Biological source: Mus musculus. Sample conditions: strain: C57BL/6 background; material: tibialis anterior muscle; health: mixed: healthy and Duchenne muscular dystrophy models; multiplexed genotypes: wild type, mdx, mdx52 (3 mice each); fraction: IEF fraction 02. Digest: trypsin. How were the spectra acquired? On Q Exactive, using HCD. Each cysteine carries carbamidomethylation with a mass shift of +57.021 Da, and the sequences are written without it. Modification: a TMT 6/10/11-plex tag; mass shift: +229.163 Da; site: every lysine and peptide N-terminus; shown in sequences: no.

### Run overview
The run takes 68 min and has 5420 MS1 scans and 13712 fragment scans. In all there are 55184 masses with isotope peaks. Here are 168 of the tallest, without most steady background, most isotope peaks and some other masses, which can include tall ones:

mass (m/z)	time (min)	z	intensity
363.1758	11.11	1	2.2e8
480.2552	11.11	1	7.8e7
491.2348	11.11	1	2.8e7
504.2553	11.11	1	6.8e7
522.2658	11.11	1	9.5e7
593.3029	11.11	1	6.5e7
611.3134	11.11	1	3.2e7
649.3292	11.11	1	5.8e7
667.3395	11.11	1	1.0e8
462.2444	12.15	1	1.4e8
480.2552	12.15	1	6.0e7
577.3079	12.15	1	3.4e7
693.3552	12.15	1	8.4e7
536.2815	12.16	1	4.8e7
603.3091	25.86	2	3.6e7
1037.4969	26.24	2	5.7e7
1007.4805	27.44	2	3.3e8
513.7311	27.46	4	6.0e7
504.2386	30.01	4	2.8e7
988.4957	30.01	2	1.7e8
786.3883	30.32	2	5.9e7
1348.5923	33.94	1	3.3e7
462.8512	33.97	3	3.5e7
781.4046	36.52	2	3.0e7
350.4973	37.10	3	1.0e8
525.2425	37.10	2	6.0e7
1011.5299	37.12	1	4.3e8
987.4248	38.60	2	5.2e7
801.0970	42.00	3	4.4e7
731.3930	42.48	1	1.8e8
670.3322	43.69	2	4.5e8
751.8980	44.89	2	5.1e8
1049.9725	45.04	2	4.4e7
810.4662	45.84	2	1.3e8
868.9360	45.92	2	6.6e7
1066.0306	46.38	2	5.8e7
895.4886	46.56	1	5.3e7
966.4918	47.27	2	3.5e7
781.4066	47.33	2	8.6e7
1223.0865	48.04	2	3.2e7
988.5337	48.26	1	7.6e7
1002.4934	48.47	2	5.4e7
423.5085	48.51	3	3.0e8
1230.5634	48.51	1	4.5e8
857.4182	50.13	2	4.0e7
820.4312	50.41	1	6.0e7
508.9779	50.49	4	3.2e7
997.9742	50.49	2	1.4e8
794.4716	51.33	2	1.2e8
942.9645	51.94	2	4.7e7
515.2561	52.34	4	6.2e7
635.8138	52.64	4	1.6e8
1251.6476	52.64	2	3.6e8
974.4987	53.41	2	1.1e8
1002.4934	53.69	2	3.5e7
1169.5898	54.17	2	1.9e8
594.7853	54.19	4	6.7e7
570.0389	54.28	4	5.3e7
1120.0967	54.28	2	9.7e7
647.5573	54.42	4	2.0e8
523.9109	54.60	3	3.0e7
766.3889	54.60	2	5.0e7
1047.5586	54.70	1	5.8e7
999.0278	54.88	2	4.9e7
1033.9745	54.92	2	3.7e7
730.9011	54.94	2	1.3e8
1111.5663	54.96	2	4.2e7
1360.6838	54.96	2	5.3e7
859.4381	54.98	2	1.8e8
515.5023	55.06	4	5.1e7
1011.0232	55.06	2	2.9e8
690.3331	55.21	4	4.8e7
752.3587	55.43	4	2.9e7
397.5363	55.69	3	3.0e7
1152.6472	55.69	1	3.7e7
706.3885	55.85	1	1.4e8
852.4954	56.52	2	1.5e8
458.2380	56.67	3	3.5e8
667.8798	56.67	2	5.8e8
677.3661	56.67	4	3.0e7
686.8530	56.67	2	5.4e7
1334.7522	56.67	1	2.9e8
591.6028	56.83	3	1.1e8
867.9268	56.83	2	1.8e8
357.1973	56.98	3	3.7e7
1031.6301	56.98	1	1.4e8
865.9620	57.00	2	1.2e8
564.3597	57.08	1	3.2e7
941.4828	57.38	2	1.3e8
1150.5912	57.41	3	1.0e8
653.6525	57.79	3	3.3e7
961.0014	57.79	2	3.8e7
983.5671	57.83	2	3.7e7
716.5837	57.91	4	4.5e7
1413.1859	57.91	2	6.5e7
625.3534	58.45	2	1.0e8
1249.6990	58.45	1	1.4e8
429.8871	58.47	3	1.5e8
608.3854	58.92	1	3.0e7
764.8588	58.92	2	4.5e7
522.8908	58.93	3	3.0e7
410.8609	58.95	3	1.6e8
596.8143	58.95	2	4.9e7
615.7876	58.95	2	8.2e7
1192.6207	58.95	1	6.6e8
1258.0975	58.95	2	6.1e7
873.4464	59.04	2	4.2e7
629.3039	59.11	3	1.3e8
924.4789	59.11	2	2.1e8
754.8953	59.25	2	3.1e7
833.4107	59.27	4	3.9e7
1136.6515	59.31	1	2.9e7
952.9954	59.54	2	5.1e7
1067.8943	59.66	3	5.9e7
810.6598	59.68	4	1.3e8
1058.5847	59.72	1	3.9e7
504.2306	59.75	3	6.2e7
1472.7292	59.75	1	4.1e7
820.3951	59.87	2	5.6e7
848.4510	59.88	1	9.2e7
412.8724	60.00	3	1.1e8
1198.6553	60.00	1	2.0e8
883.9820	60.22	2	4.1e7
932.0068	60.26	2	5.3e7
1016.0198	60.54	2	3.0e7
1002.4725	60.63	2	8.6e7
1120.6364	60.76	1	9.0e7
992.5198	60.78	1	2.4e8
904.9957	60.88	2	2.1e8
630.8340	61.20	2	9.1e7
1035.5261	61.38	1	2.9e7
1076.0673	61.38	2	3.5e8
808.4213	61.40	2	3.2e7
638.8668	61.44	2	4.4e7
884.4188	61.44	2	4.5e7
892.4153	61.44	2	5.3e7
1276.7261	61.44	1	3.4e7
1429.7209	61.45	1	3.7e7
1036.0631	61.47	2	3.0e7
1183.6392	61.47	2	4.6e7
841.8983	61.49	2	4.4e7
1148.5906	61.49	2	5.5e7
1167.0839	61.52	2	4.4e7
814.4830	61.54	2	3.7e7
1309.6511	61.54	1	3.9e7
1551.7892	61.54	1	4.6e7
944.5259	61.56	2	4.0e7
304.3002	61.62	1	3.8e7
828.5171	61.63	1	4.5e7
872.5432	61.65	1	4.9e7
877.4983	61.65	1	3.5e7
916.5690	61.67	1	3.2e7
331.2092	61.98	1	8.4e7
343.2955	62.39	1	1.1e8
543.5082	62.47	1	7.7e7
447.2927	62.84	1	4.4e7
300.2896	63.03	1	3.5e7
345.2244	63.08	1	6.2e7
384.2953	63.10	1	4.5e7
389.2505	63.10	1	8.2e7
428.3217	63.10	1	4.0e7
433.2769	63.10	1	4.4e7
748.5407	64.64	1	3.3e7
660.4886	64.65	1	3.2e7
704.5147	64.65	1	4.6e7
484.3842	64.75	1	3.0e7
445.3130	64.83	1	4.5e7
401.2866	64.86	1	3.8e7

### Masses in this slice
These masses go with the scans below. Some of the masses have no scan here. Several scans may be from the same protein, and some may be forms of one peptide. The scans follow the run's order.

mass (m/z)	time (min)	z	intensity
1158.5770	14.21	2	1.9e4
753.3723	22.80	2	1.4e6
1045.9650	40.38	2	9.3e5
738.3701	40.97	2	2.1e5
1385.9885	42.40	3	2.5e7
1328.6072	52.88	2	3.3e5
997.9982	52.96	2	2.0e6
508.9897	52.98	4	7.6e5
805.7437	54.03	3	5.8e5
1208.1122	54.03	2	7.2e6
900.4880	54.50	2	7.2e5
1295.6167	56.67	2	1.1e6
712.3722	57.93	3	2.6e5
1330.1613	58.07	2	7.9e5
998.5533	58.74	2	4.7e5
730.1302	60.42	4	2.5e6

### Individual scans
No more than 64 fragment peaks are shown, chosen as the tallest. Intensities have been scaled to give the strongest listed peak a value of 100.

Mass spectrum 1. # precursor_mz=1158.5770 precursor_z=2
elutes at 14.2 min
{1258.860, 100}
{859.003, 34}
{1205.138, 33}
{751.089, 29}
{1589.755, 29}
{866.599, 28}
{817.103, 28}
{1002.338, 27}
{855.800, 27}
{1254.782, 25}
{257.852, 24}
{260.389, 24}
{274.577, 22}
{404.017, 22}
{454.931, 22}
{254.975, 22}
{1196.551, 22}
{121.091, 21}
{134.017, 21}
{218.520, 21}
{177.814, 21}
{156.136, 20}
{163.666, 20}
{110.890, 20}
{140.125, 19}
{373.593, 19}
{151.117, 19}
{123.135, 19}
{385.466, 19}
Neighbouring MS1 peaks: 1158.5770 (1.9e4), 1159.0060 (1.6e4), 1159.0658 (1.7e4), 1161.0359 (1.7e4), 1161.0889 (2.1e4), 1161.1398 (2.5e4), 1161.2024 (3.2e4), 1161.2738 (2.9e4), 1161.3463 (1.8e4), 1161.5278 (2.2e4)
Best candidate: not identified

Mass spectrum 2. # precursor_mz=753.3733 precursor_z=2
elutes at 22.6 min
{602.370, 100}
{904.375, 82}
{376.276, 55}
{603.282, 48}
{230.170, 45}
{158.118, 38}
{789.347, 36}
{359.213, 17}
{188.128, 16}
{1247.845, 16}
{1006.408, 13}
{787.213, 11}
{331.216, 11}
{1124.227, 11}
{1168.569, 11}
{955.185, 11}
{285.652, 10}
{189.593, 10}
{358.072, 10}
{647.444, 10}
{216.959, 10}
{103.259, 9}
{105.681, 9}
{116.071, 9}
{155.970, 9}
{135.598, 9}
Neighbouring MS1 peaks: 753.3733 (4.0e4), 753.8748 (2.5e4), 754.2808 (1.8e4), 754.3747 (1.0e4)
Best candidate: EEDADDPEK (98%)
Source protein: Ryanodine receptor 1 (Ryr1, E9PZQ0)
Explained peaks: 376.276 -> y1+ +K, 602.370 -> y3+ +PE, 359.213 -> b1+ +E, 603.282 -> b3+ +ED, 789.347 -> b5+ +AD, 904.375 -> b6+ +D, 331.216 -> a1+, 230.170 -> whole tag

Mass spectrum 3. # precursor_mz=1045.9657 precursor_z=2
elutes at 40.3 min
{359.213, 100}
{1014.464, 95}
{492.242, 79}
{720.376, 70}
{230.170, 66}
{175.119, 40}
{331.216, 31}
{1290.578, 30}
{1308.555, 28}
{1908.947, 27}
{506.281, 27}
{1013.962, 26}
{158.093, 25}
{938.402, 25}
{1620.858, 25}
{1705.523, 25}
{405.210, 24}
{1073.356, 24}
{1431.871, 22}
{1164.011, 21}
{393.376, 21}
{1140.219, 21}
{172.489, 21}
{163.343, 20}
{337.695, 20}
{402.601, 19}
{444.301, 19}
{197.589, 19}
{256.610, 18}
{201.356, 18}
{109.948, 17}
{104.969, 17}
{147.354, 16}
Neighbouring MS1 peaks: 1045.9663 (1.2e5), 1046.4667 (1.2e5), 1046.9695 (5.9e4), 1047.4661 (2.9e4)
Best candidate: EFVDGM[Oxidation]TELGCDSTER (90%)
Source protein: DCN1-like protein 2 (Dcun1d2, Q8BZJ7)
Explained peaks: 175.119 -> y1+ +R, 405.210 -> y3+ +TE, 492.242 -> y4+ +S, 359.213 -> b1+ +E, 506.281 -> b2+ +F, 720.376 -> b4+ +VD, 158.093 -> y1-NH3+, 331.216 -> a1+, 1013.962 -> parent-CH4SO++, 230.170 -> whole tag

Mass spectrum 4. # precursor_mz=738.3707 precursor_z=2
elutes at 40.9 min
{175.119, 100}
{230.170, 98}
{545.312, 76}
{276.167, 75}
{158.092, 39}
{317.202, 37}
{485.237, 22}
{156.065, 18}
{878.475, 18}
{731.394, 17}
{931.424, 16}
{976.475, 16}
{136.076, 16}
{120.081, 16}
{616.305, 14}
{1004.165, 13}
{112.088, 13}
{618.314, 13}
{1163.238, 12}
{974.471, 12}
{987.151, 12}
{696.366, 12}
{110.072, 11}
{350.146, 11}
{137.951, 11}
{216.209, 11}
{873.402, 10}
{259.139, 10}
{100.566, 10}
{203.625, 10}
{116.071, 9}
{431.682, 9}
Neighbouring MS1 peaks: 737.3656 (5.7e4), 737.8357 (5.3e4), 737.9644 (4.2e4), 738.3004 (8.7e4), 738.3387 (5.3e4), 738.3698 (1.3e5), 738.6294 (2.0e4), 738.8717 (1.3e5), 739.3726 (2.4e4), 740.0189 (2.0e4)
Best candidate: SLDWENPTER (98%)
Source protein: Glycogen debranching enzyme (Agl, F8VPN4)
Explained peaks: 175.119 -> y1+ +R, 616.305 -> y5+, 931.424 -> y7+ +WE, 317.202 -> b1+ +S, 545.312 -> b3+ +LD, 731.394 -> b4+ +W, 974.471 -> b6+ +EN, 158.092 -> y1-NH3+, 485.237 -> y4-NH3+, 112.088 -> imm R-NH3, 230.170 -> whole tag

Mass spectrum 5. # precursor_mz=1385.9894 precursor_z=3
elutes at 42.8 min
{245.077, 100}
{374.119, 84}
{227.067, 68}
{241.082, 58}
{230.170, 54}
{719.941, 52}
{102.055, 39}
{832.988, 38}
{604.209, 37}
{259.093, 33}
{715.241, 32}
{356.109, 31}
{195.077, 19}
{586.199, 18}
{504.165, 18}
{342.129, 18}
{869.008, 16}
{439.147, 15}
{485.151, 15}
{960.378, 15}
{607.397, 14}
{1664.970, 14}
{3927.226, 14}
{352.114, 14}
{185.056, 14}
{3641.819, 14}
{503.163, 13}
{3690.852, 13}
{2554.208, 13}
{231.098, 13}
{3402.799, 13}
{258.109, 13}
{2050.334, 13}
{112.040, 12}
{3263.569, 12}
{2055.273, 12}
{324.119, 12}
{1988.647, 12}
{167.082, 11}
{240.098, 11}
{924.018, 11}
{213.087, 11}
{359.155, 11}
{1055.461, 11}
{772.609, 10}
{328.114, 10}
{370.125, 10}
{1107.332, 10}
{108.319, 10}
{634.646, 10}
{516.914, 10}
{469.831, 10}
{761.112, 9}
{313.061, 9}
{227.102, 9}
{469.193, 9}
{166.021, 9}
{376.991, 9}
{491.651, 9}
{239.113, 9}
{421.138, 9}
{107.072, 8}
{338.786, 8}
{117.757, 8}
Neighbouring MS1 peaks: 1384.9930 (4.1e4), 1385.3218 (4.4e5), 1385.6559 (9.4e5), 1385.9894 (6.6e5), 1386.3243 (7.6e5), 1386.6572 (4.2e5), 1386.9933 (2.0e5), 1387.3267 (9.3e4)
Best candidate: unassigned

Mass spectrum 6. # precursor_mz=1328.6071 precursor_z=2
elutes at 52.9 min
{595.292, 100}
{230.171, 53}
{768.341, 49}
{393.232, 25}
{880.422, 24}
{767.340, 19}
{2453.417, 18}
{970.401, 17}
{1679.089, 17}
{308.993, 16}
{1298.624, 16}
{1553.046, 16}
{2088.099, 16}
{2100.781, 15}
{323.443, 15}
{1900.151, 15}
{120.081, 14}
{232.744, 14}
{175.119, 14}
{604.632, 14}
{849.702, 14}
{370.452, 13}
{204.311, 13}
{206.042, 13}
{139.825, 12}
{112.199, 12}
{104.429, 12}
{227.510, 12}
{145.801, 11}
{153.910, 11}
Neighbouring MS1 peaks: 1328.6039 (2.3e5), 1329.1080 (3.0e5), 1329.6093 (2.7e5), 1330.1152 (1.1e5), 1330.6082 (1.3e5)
Best candidate: YSDGDLTLIYSGGDECSSGFQR (90%)
Source protein: Cation-independent mannose-6-phosphate receptor (Igf2r, Q07113)
Explained peaks: 175.119 -> y1+ +R, 970.401 -> y8+, 393.232 -> b1+ +Y, 595.292 -> b3+ +SD, 767.340 -> b5+ +GD, 880.422 -> b6+ +L, 120.081 -> imm F, 230.171 -> whole tag

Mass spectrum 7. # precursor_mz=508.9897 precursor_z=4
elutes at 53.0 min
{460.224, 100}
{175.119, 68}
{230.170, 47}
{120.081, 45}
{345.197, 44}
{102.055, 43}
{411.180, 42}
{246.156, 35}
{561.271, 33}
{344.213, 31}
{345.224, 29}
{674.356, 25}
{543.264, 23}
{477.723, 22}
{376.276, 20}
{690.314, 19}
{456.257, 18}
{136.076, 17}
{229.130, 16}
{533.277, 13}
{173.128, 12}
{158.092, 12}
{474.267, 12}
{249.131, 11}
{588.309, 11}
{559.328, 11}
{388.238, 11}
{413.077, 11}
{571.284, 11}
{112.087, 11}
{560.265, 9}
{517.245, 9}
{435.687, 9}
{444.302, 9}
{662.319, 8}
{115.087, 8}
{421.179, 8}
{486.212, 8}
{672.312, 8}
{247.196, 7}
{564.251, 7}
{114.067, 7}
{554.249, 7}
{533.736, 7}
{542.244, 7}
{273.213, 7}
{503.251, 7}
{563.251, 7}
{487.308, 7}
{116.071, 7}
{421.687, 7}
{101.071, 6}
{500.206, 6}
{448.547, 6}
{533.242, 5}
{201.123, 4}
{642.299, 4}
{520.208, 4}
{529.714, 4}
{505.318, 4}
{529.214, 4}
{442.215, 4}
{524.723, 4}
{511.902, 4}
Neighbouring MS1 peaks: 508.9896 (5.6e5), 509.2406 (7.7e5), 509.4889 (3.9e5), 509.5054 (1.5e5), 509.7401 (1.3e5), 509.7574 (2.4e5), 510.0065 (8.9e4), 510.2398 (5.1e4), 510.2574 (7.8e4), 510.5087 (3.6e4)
Best candidate: DDTESLEIFQNEVAR + a calcium ion in place of two protons (+37.947 Da) (site open) (90%)
Source protein: Endoplasmic reticulum resident protein 44 (Erp44, Q9D1Q6)
Explained peaks: 175.119 -> y1+ +R, 246.156 -> y2+ +A, 345.224 -> y3+ +V, 474.267 -> y4+ +E, 588.309 -> y5+ +N, 672.312 -> y11++, 345.197 -> b1+ +D, 460.224 -> b2+ +D, 561.271 -> b3+ +T, 690.314 -> b4+ +E, 158.092 -> y1-NH3+, 229.130 -> y2-NH3+, 456.257 -> y4-H2O+, 571.284 -> y5-NH3+, 563.251 -> y9-H2O++, 442.215 -> b2-H2O+, 543.264 -> b3-H2O+, 533.277 -> a3+, 662.319 -> a4+, 173.128 -> internal SL-CO, 201.123 -> internal SL, 101.071 -> imm Q, 102.055 -> imm E, 112.087 -> imm R-NH3, 120.081 -> imm F, 230.170 -> whole tag

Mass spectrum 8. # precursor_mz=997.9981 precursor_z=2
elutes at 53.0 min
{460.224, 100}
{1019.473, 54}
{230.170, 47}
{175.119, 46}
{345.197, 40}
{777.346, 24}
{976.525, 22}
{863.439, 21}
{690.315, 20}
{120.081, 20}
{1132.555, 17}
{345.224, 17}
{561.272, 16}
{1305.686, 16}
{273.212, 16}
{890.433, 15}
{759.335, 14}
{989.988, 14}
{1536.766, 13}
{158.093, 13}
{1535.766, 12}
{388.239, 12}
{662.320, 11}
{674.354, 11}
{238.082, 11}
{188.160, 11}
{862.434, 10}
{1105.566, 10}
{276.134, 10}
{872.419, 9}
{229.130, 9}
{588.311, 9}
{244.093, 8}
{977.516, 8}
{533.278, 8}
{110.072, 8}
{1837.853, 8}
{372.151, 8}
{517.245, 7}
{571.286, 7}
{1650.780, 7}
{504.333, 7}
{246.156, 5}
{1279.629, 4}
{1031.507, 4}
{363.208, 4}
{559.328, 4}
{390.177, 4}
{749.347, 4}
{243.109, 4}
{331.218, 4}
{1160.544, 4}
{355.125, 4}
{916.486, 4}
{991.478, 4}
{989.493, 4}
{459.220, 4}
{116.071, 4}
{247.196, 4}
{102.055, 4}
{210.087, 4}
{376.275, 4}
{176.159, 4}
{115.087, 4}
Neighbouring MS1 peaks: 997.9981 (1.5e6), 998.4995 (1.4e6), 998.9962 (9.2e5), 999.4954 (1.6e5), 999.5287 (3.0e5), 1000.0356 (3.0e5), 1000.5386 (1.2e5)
Against scan 7, the neutral mass is about 37.95 Da lighter. The peaks in common include scan 7's b1+, b2+, b3+, b4+, y1+, y2+, y3+ and y5+.
Best candidate: DDTESLEIFQNEVAR (99%)
Source protein: Endoplasmic reticulum resident protein 44 (Erp44, Q9D1Q6)
Explained peaks: 175.119 -> y1+ +R, 246.156 -> y2+ +A, 345.224 -> y3+ +V, 588.311 -> y5+ +NE, 863.439 -> y7+ +FQ, 976.525 -> y8+ +I, 1105.566 -> y9+ +E, 1305.686 -> y11+ +SL, 1535.766 -> y13+ +TE, 345.197 -> b1+ +D, 460.224 -> b2+ +D, 561.272 -> b3+ +T, 690.315 -> b4+ +E, 777.346 -> b5+ +S, 890.433 -> b6+ +L, 1019.473 -> b7+ +E, 1132.555 -> b8+ +I, 1279.629 -> b9+ +F, 1650.780 -> b12+ +QNE, 158.093 -> y1-NH3+, 229.130 -> y2-NH3+, 571.286 -> y5-NH3+, 759.335 -> b5-H2O+, 872.419 -> b6-H2O+, 533.278 -> a3+, 662.320 -> a4+, 749.347 -> a5+, 862.434 -> a6+, 991.478 -> a7+, 989.493 -> parent-NH3++, 243.109 -> internal QN, 244.093 -> internal NE, 276.134 -> internal FQ, 372.151 -> internal QNE, 390.177 -> internal FQN, 102.055 -> imm E, 120.081 -> imm F, 230.170 -> whole tag, 1536.766 -> y13+ M+1

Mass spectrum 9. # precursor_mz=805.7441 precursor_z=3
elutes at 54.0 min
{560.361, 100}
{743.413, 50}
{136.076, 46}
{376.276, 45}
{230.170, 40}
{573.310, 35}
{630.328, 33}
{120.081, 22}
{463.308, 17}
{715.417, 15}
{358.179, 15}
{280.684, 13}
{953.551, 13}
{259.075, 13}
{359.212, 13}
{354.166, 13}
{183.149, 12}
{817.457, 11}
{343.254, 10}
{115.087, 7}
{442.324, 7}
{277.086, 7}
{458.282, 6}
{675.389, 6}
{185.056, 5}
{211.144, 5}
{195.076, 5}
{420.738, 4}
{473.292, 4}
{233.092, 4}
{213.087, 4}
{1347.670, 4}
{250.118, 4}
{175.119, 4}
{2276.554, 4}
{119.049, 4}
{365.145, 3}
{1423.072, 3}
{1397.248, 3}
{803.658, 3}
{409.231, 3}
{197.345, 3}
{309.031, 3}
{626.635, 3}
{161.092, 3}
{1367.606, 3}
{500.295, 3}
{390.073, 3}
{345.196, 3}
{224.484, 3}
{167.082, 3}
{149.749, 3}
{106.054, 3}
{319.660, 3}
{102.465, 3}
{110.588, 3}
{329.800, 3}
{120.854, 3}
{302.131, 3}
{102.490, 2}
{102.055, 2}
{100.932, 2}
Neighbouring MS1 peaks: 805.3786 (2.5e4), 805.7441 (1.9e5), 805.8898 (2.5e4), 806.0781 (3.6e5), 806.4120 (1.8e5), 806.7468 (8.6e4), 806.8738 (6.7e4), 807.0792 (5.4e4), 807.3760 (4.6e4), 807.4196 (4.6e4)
Best candidate: EVN[Deamidated]GLPIM[Oxidation]ESNYFDPSK (99%)
Source protein: NADH dehydrogenase [ubiquinone] 1 beta subcomplex subunit 11, mitochondrial (Ndufb11, O09111)
Explained peaks: 376.276 -> y1+ +K, 463.308 -> y2+ +S, 560.361 -> y3+ +P, 280.684 -> y3++, 675.389 -> y4+ +D, 359.212 -> b1+ +E, 458.282 -> b2+ +V, 573.310 -> b3+ +N[Deamidated], 630.328 -> b4+ +G, 743.413 -> b5+ +L, 953.551 -> b7+ +PI, 715.417 -> a5+, 183.149 -> internal LP-CO, 211.144 -> internal LP, 213.087 -> internal DP, 259.075 -> internal M[Oxidation]E-H2O, 277.086 -> internal M[Oxidation]E, 358.179 -> internal PIM[Oxidation], 365.145 -> internal SNY, 102.055 -> imm E, 120.081 -> imm F, 136.076 -> imm Y, 230.170 -> whole tag

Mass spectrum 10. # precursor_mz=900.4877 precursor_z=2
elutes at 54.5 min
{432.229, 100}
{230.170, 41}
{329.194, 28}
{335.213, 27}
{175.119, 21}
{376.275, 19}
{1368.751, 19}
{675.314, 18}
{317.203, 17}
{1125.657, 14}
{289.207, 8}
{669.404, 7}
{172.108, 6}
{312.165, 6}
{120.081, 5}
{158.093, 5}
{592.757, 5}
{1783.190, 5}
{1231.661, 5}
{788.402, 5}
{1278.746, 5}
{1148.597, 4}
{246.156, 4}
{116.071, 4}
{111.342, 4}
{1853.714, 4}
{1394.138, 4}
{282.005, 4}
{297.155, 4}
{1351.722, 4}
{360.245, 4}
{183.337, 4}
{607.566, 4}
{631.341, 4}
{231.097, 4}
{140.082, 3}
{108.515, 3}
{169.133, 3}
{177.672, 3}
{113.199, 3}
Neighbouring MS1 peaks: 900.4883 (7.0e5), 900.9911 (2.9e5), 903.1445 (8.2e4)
Best candidate: SN[Deamidated]QDLITENLLPGR (99%)
Source protein: Ryanodine receptor 1 (Ryr1, E9PZQ0)
Explained peaks: 175.119 -> y1+ +R, 329.194 -> y3+ +PG, 669.404 -> y6+ +NLL, 1125.657 -> y10+, 1368.751 -> y12+ +QD, 317.203 -> b1+ +S, 432.229 -> b2+ +N[Deamidated], 675.314 -> b4+ +QD, 788.402 -> b5+ +L, 158.093 -> y1-NH3+, 312.165 -> y3-NH3+, 1351.722 -> y12-NH3+, 289.207 -> a1+, 231.097 -> internal TE, 230.170 -> whole tag

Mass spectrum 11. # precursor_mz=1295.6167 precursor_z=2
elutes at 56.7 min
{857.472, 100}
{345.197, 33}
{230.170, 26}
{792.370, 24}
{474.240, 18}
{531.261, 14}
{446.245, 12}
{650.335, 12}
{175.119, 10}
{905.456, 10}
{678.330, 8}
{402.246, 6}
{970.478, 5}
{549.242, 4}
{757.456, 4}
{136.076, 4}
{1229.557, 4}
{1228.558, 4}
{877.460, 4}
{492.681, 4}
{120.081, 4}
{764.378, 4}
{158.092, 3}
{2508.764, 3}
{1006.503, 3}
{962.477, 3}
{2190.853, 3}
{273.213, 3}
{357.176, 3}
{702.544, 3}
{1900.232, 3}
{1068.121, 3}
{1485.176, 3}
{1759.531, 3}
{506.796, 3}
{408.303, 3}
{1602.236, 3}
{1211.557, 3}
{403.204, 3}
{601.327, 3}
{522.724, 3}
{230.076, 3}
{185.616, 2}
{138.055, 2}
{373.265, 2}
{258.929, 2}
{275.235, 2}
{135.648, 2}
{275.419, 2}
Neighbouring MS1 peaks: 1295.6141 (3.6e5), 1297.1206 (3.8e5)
Best candidate: DEGFNITAGIDEETGFVYGGNR (99%)
Source protein: Glycogen debranching enzyme (Agl, F8VPN4)
Explained peaks: 175.119 -> y1+ +R, 403.204 -> y4+ +GGN, 970.478 -> y9+, 1228.558 -> y11+ +EE, 345.197 -> b1+ +D, 474.240 -> b2+ +E, 531.261 -> b3+ +G, 678.330 -> b4+ +F, 792.370 -> b5+ +N, 905.456 -> b6+ +I, 1006.503 -> b7+ +T, 158.092 -> y1-NH3+, 549.242 -> y5-NH3+, 446.245 -> a2+, 650.335 -> a4+, 764.378 -> a5+, 877.460 -> a6+, 357.176 -> internal AGID, 120.081 -> imm F, 136.076 -> imm Y, 230.170 -> whole tag, 1229.557 -> y11+ M+1

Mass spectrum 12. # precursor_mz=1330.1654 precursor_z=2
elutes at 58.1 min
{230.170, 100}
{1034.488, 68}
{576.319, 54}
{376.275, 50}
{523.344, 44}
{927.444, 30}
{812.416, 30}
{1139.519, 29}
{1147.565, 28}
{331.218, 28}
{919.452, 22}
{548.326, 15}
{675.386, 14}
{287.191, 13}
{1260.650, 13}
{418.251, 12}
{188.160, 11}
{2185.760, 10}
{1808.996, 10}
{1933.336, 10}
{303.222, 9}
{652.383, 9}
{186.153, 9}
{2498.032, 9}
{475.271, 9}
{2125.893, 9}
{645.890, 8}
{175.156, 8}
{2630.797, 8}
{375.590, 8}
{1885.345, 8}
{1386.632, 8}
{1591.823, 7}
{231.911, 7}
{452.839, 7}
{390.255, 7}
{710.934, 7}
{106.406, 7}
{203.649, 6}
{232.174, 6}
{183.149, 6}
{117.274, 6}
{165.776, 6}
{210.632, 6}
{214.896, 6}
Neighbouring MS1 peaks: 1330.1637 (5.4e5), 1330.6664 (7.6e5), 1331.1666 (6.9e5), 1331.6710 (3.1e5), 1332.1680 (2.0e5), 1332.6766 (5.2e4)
Best candidate: TSGTVEDDLIIFPDDCEFK (99%)
Source protein: Proteasomal ubiquitin receptor ADRM1 (Adrm1, Q9JKV1)
Explained peaks: 376.275 -> y1+ +K, 523.344 -> y2+ +F, 652.383 -> y3+ +E, 812.416 -> y4+ +C, 927.444 -> y5+ +D, 1139.519 -> y7+ +PD, 331.218 -> b1+ +T, 418.251 -> b2+ +S, 475.271 -> b3+ +G, 576.319 -> b4+ +T, 675.386 -> b5+ +V, 919.452 -> b7+ +ED, 1034.488 -> b8+ +D, 1147.565 -> b9+ +L, 1260.650 -> b10+ +I, 303.222 -> a1+, 390.255 -> a2+, 548.326 -> a4+, 230.170 -> whole tag

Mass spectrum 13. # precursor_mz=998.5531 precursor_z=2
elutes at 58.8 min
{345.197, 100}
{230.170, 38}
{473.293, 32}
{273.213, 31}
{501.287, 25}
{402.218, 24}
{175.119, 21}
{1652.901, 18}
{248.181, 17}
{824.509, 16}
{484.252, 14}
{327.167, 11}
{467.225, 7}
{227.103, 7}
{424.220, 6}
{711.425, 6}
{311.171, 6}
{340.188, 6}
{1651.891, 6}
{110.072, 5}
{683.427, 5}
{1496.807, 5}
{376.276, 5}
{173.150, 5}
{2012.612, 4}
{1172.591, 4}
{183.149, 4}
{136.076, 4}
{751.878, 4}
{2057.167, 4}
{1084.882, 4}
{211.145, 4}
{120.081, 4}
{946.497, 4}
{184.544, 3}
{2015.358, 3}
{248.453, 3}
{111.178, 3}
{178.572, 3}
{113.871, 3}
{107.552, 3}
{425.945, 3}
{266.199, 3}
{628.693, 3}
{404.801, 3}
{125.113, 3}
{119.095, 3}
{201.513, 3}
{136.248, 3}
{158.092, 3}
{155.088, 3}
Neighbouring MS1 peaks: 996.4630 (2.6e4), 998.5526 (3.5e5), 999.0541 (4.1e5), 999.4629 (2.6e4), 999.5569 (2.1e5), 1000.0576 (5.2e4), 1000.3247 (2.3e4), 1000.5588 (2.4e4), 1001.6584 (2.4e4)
Best candidate: N[Deamidated]GVPLLPELYSVPPDR (99%)
Source protein: Phosphorylase b kinase regulatory subunit alpha, skeletal muscle isoform (Phka1, P18826)
Explained peaks: 175.119 -> y1+ +R, 484.252 -> y4+ +PPD, 946.497 -> y8+, 1172.591 -> y10+ +PE, 1651.891 -> y15+, 345.197 -> b1+ +N[Deamidated], 402.218 -> b2+ +G, 501.287 -> b3+ +V, 711.425 -> b5+ +PL, 824.509 -> b6+ +L, 158.092 -> y1-NH3+, 467.225 -> y4-NH3+, 473.293 -> a3+, 683.427 -> a5+, 183.149 -> internal PL-CO, 211.145 -> internal PL, 227.103 -> internal PE, 340.188 -> internal LPE, 136.076 -> imm Y, 230.170 -> whole tag

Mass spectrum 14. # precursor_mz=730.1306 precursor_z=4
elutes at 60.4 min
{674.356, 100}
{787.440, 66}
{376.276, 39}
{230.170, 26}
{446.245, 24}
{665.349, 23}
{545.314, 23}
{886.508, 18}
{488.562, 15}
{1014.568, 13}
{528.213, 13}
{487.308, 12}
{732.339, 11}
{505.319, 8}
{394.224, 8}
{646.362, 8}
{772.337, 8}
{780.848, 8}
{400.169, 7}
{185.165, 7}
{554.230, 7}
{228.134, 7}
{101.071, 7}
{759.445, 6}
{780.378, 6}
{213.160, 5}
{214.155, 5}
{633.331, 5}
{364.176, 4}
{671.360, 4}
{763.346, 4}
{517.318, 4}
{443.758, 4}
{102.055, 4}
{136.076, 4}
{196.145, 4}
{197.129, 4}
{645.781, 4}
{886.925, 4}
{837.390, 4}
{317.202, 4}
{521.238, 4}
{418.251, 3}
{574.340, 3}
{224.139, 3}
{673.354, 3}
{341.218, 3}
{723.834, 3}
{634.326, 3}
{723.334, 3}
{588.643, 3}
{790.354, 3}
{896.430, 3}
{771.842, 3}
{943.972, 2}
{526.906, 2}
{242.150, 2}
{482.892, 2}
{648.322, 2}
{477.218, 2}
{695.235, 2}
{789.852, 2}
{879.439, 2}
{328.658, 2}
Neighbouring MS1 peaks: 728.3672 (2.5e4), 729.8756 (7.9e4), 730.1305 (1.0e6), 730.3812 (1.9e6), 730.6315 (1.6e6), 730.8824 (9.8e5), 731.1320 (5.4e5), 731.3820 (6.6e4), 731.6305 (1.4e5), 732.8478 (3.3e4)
Best candidate: SEVELVQIVIDGVNYLVDCEK plus a calcium ion in place of two protons (+37.947 Da), site not determined (90%)
Source protein: Creatine kinase S-type, mitochondrial (Ckmt2, Q6P8J7)
Explained peaks: 376.276 -> y1+ +K, 505.319 -> y2+ +E, 665.349 -> y3+ +C, 780.378 -> y4+ +D, 879.439 -> y5+ +V, 789.852 -> y11++, 317.202 -> b1+ +S, 446.245 -> b2+ +E, 545.314 -> b3+ +V, 674.356 -> b4+ +E, 787.440 -> b5+ +L, 886.508 -> b6+ +V, 1014.568 -> b7+ +Q, 487.308 -> y2-H2O+, 648.322 -> y3-NH3+, 763.346 -> y4-NH3+, 780.848 -> y11-H2O++, 837.390 -> y12-H2O++, 886.925 -> y13-H2O++, 418.251 -> a2+, 517.318 -> a3+, 646.362 -> a4+, 759.445 -> a5+, 185.165 -> internal LV-CO, 213.160 -> internal LV, 214.155 -> internal QI-CO, 228.134 -> internal VQ, 242.150 -> internal QI, 341.218 -> internal LVQ, 101.071 -> imm Q, 102.055 -> imm E, 136.076 -> imm Y, 230.170 -> whole tag, 790.354 -> y11++ M+1

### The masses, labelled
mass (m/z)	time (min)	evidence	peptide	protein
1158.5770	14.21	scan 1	unlabelled	-
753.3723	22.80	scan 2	EEDADDPEK	Ryr1
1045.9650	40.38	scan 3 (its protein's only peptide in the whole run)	EFVDGM[Oxidation]TELGCDSTER	Dcun1d2 (rests on one peptide)
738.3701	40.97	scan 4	SLDWENPTER	Agl
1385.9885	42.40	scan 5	unlabelled	-
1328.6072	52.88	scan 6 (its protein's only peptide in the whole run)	YSDGDLTLIYSGGDECSSGFQR	Igf2r (rests on one peptide)
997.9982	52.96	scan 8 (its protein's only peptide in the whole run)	DDTESLEIFQNEVAR	Erp44 (rests on one peptide)
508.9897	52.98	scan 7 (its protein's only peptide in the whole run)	DDTESLEIFQNEVAR with a calcium ion in place of two protons (+37.947 Da) (unlocalised)	Erp44 (rests on one peptide)
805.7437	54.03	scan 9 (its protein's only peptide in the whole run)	EVN[Deamidated]GLPIM[Oxidation]ESNYFDPSK	Ndufb11 (rests on one peptide)
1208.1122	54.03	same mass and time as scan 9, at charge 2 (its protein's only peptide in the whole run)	EVN[Deamidated]GLPIM[Oxidation]ESNYFDPSK	Ndufb11 (rests on one peptide)
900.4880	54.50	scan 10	SN[Deamidated]QDLITENLLPGR	Ryr1
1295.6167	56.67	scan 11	DEGFNITAGIDEETGFVYGGNR	Agl
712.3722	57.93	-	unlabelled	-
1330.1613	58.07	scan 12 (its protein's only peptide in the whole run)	TSGTVEDDLIIFPDDCEFK	Adrm1 (rests on one peptide)
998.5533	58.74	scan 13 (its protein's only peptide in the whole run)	N[Deamidated]GVPLLPELYSVPPDR	Phka1 (rests on one peptide)
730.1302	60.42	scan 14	SEVELVQIVIDGVNYLVDCEK with a calcium ion in place of two protons (+37.947 Da) (unlocalised)	Ckmt2

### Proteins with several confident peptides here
- Scans 2 and 10: 2 peptides of Ryanodine receptor 1 (Ryr1, E9PZQ0). These scans cover residues 617-630 and 3584-3592 of its 5035 residues.
- Scans 4 and 11: 2 peptides of Glycogen debranching enzyme (Agl, F8VPN4). These scans cover residues 64-73 and 1232-1253 of its 1532 residues.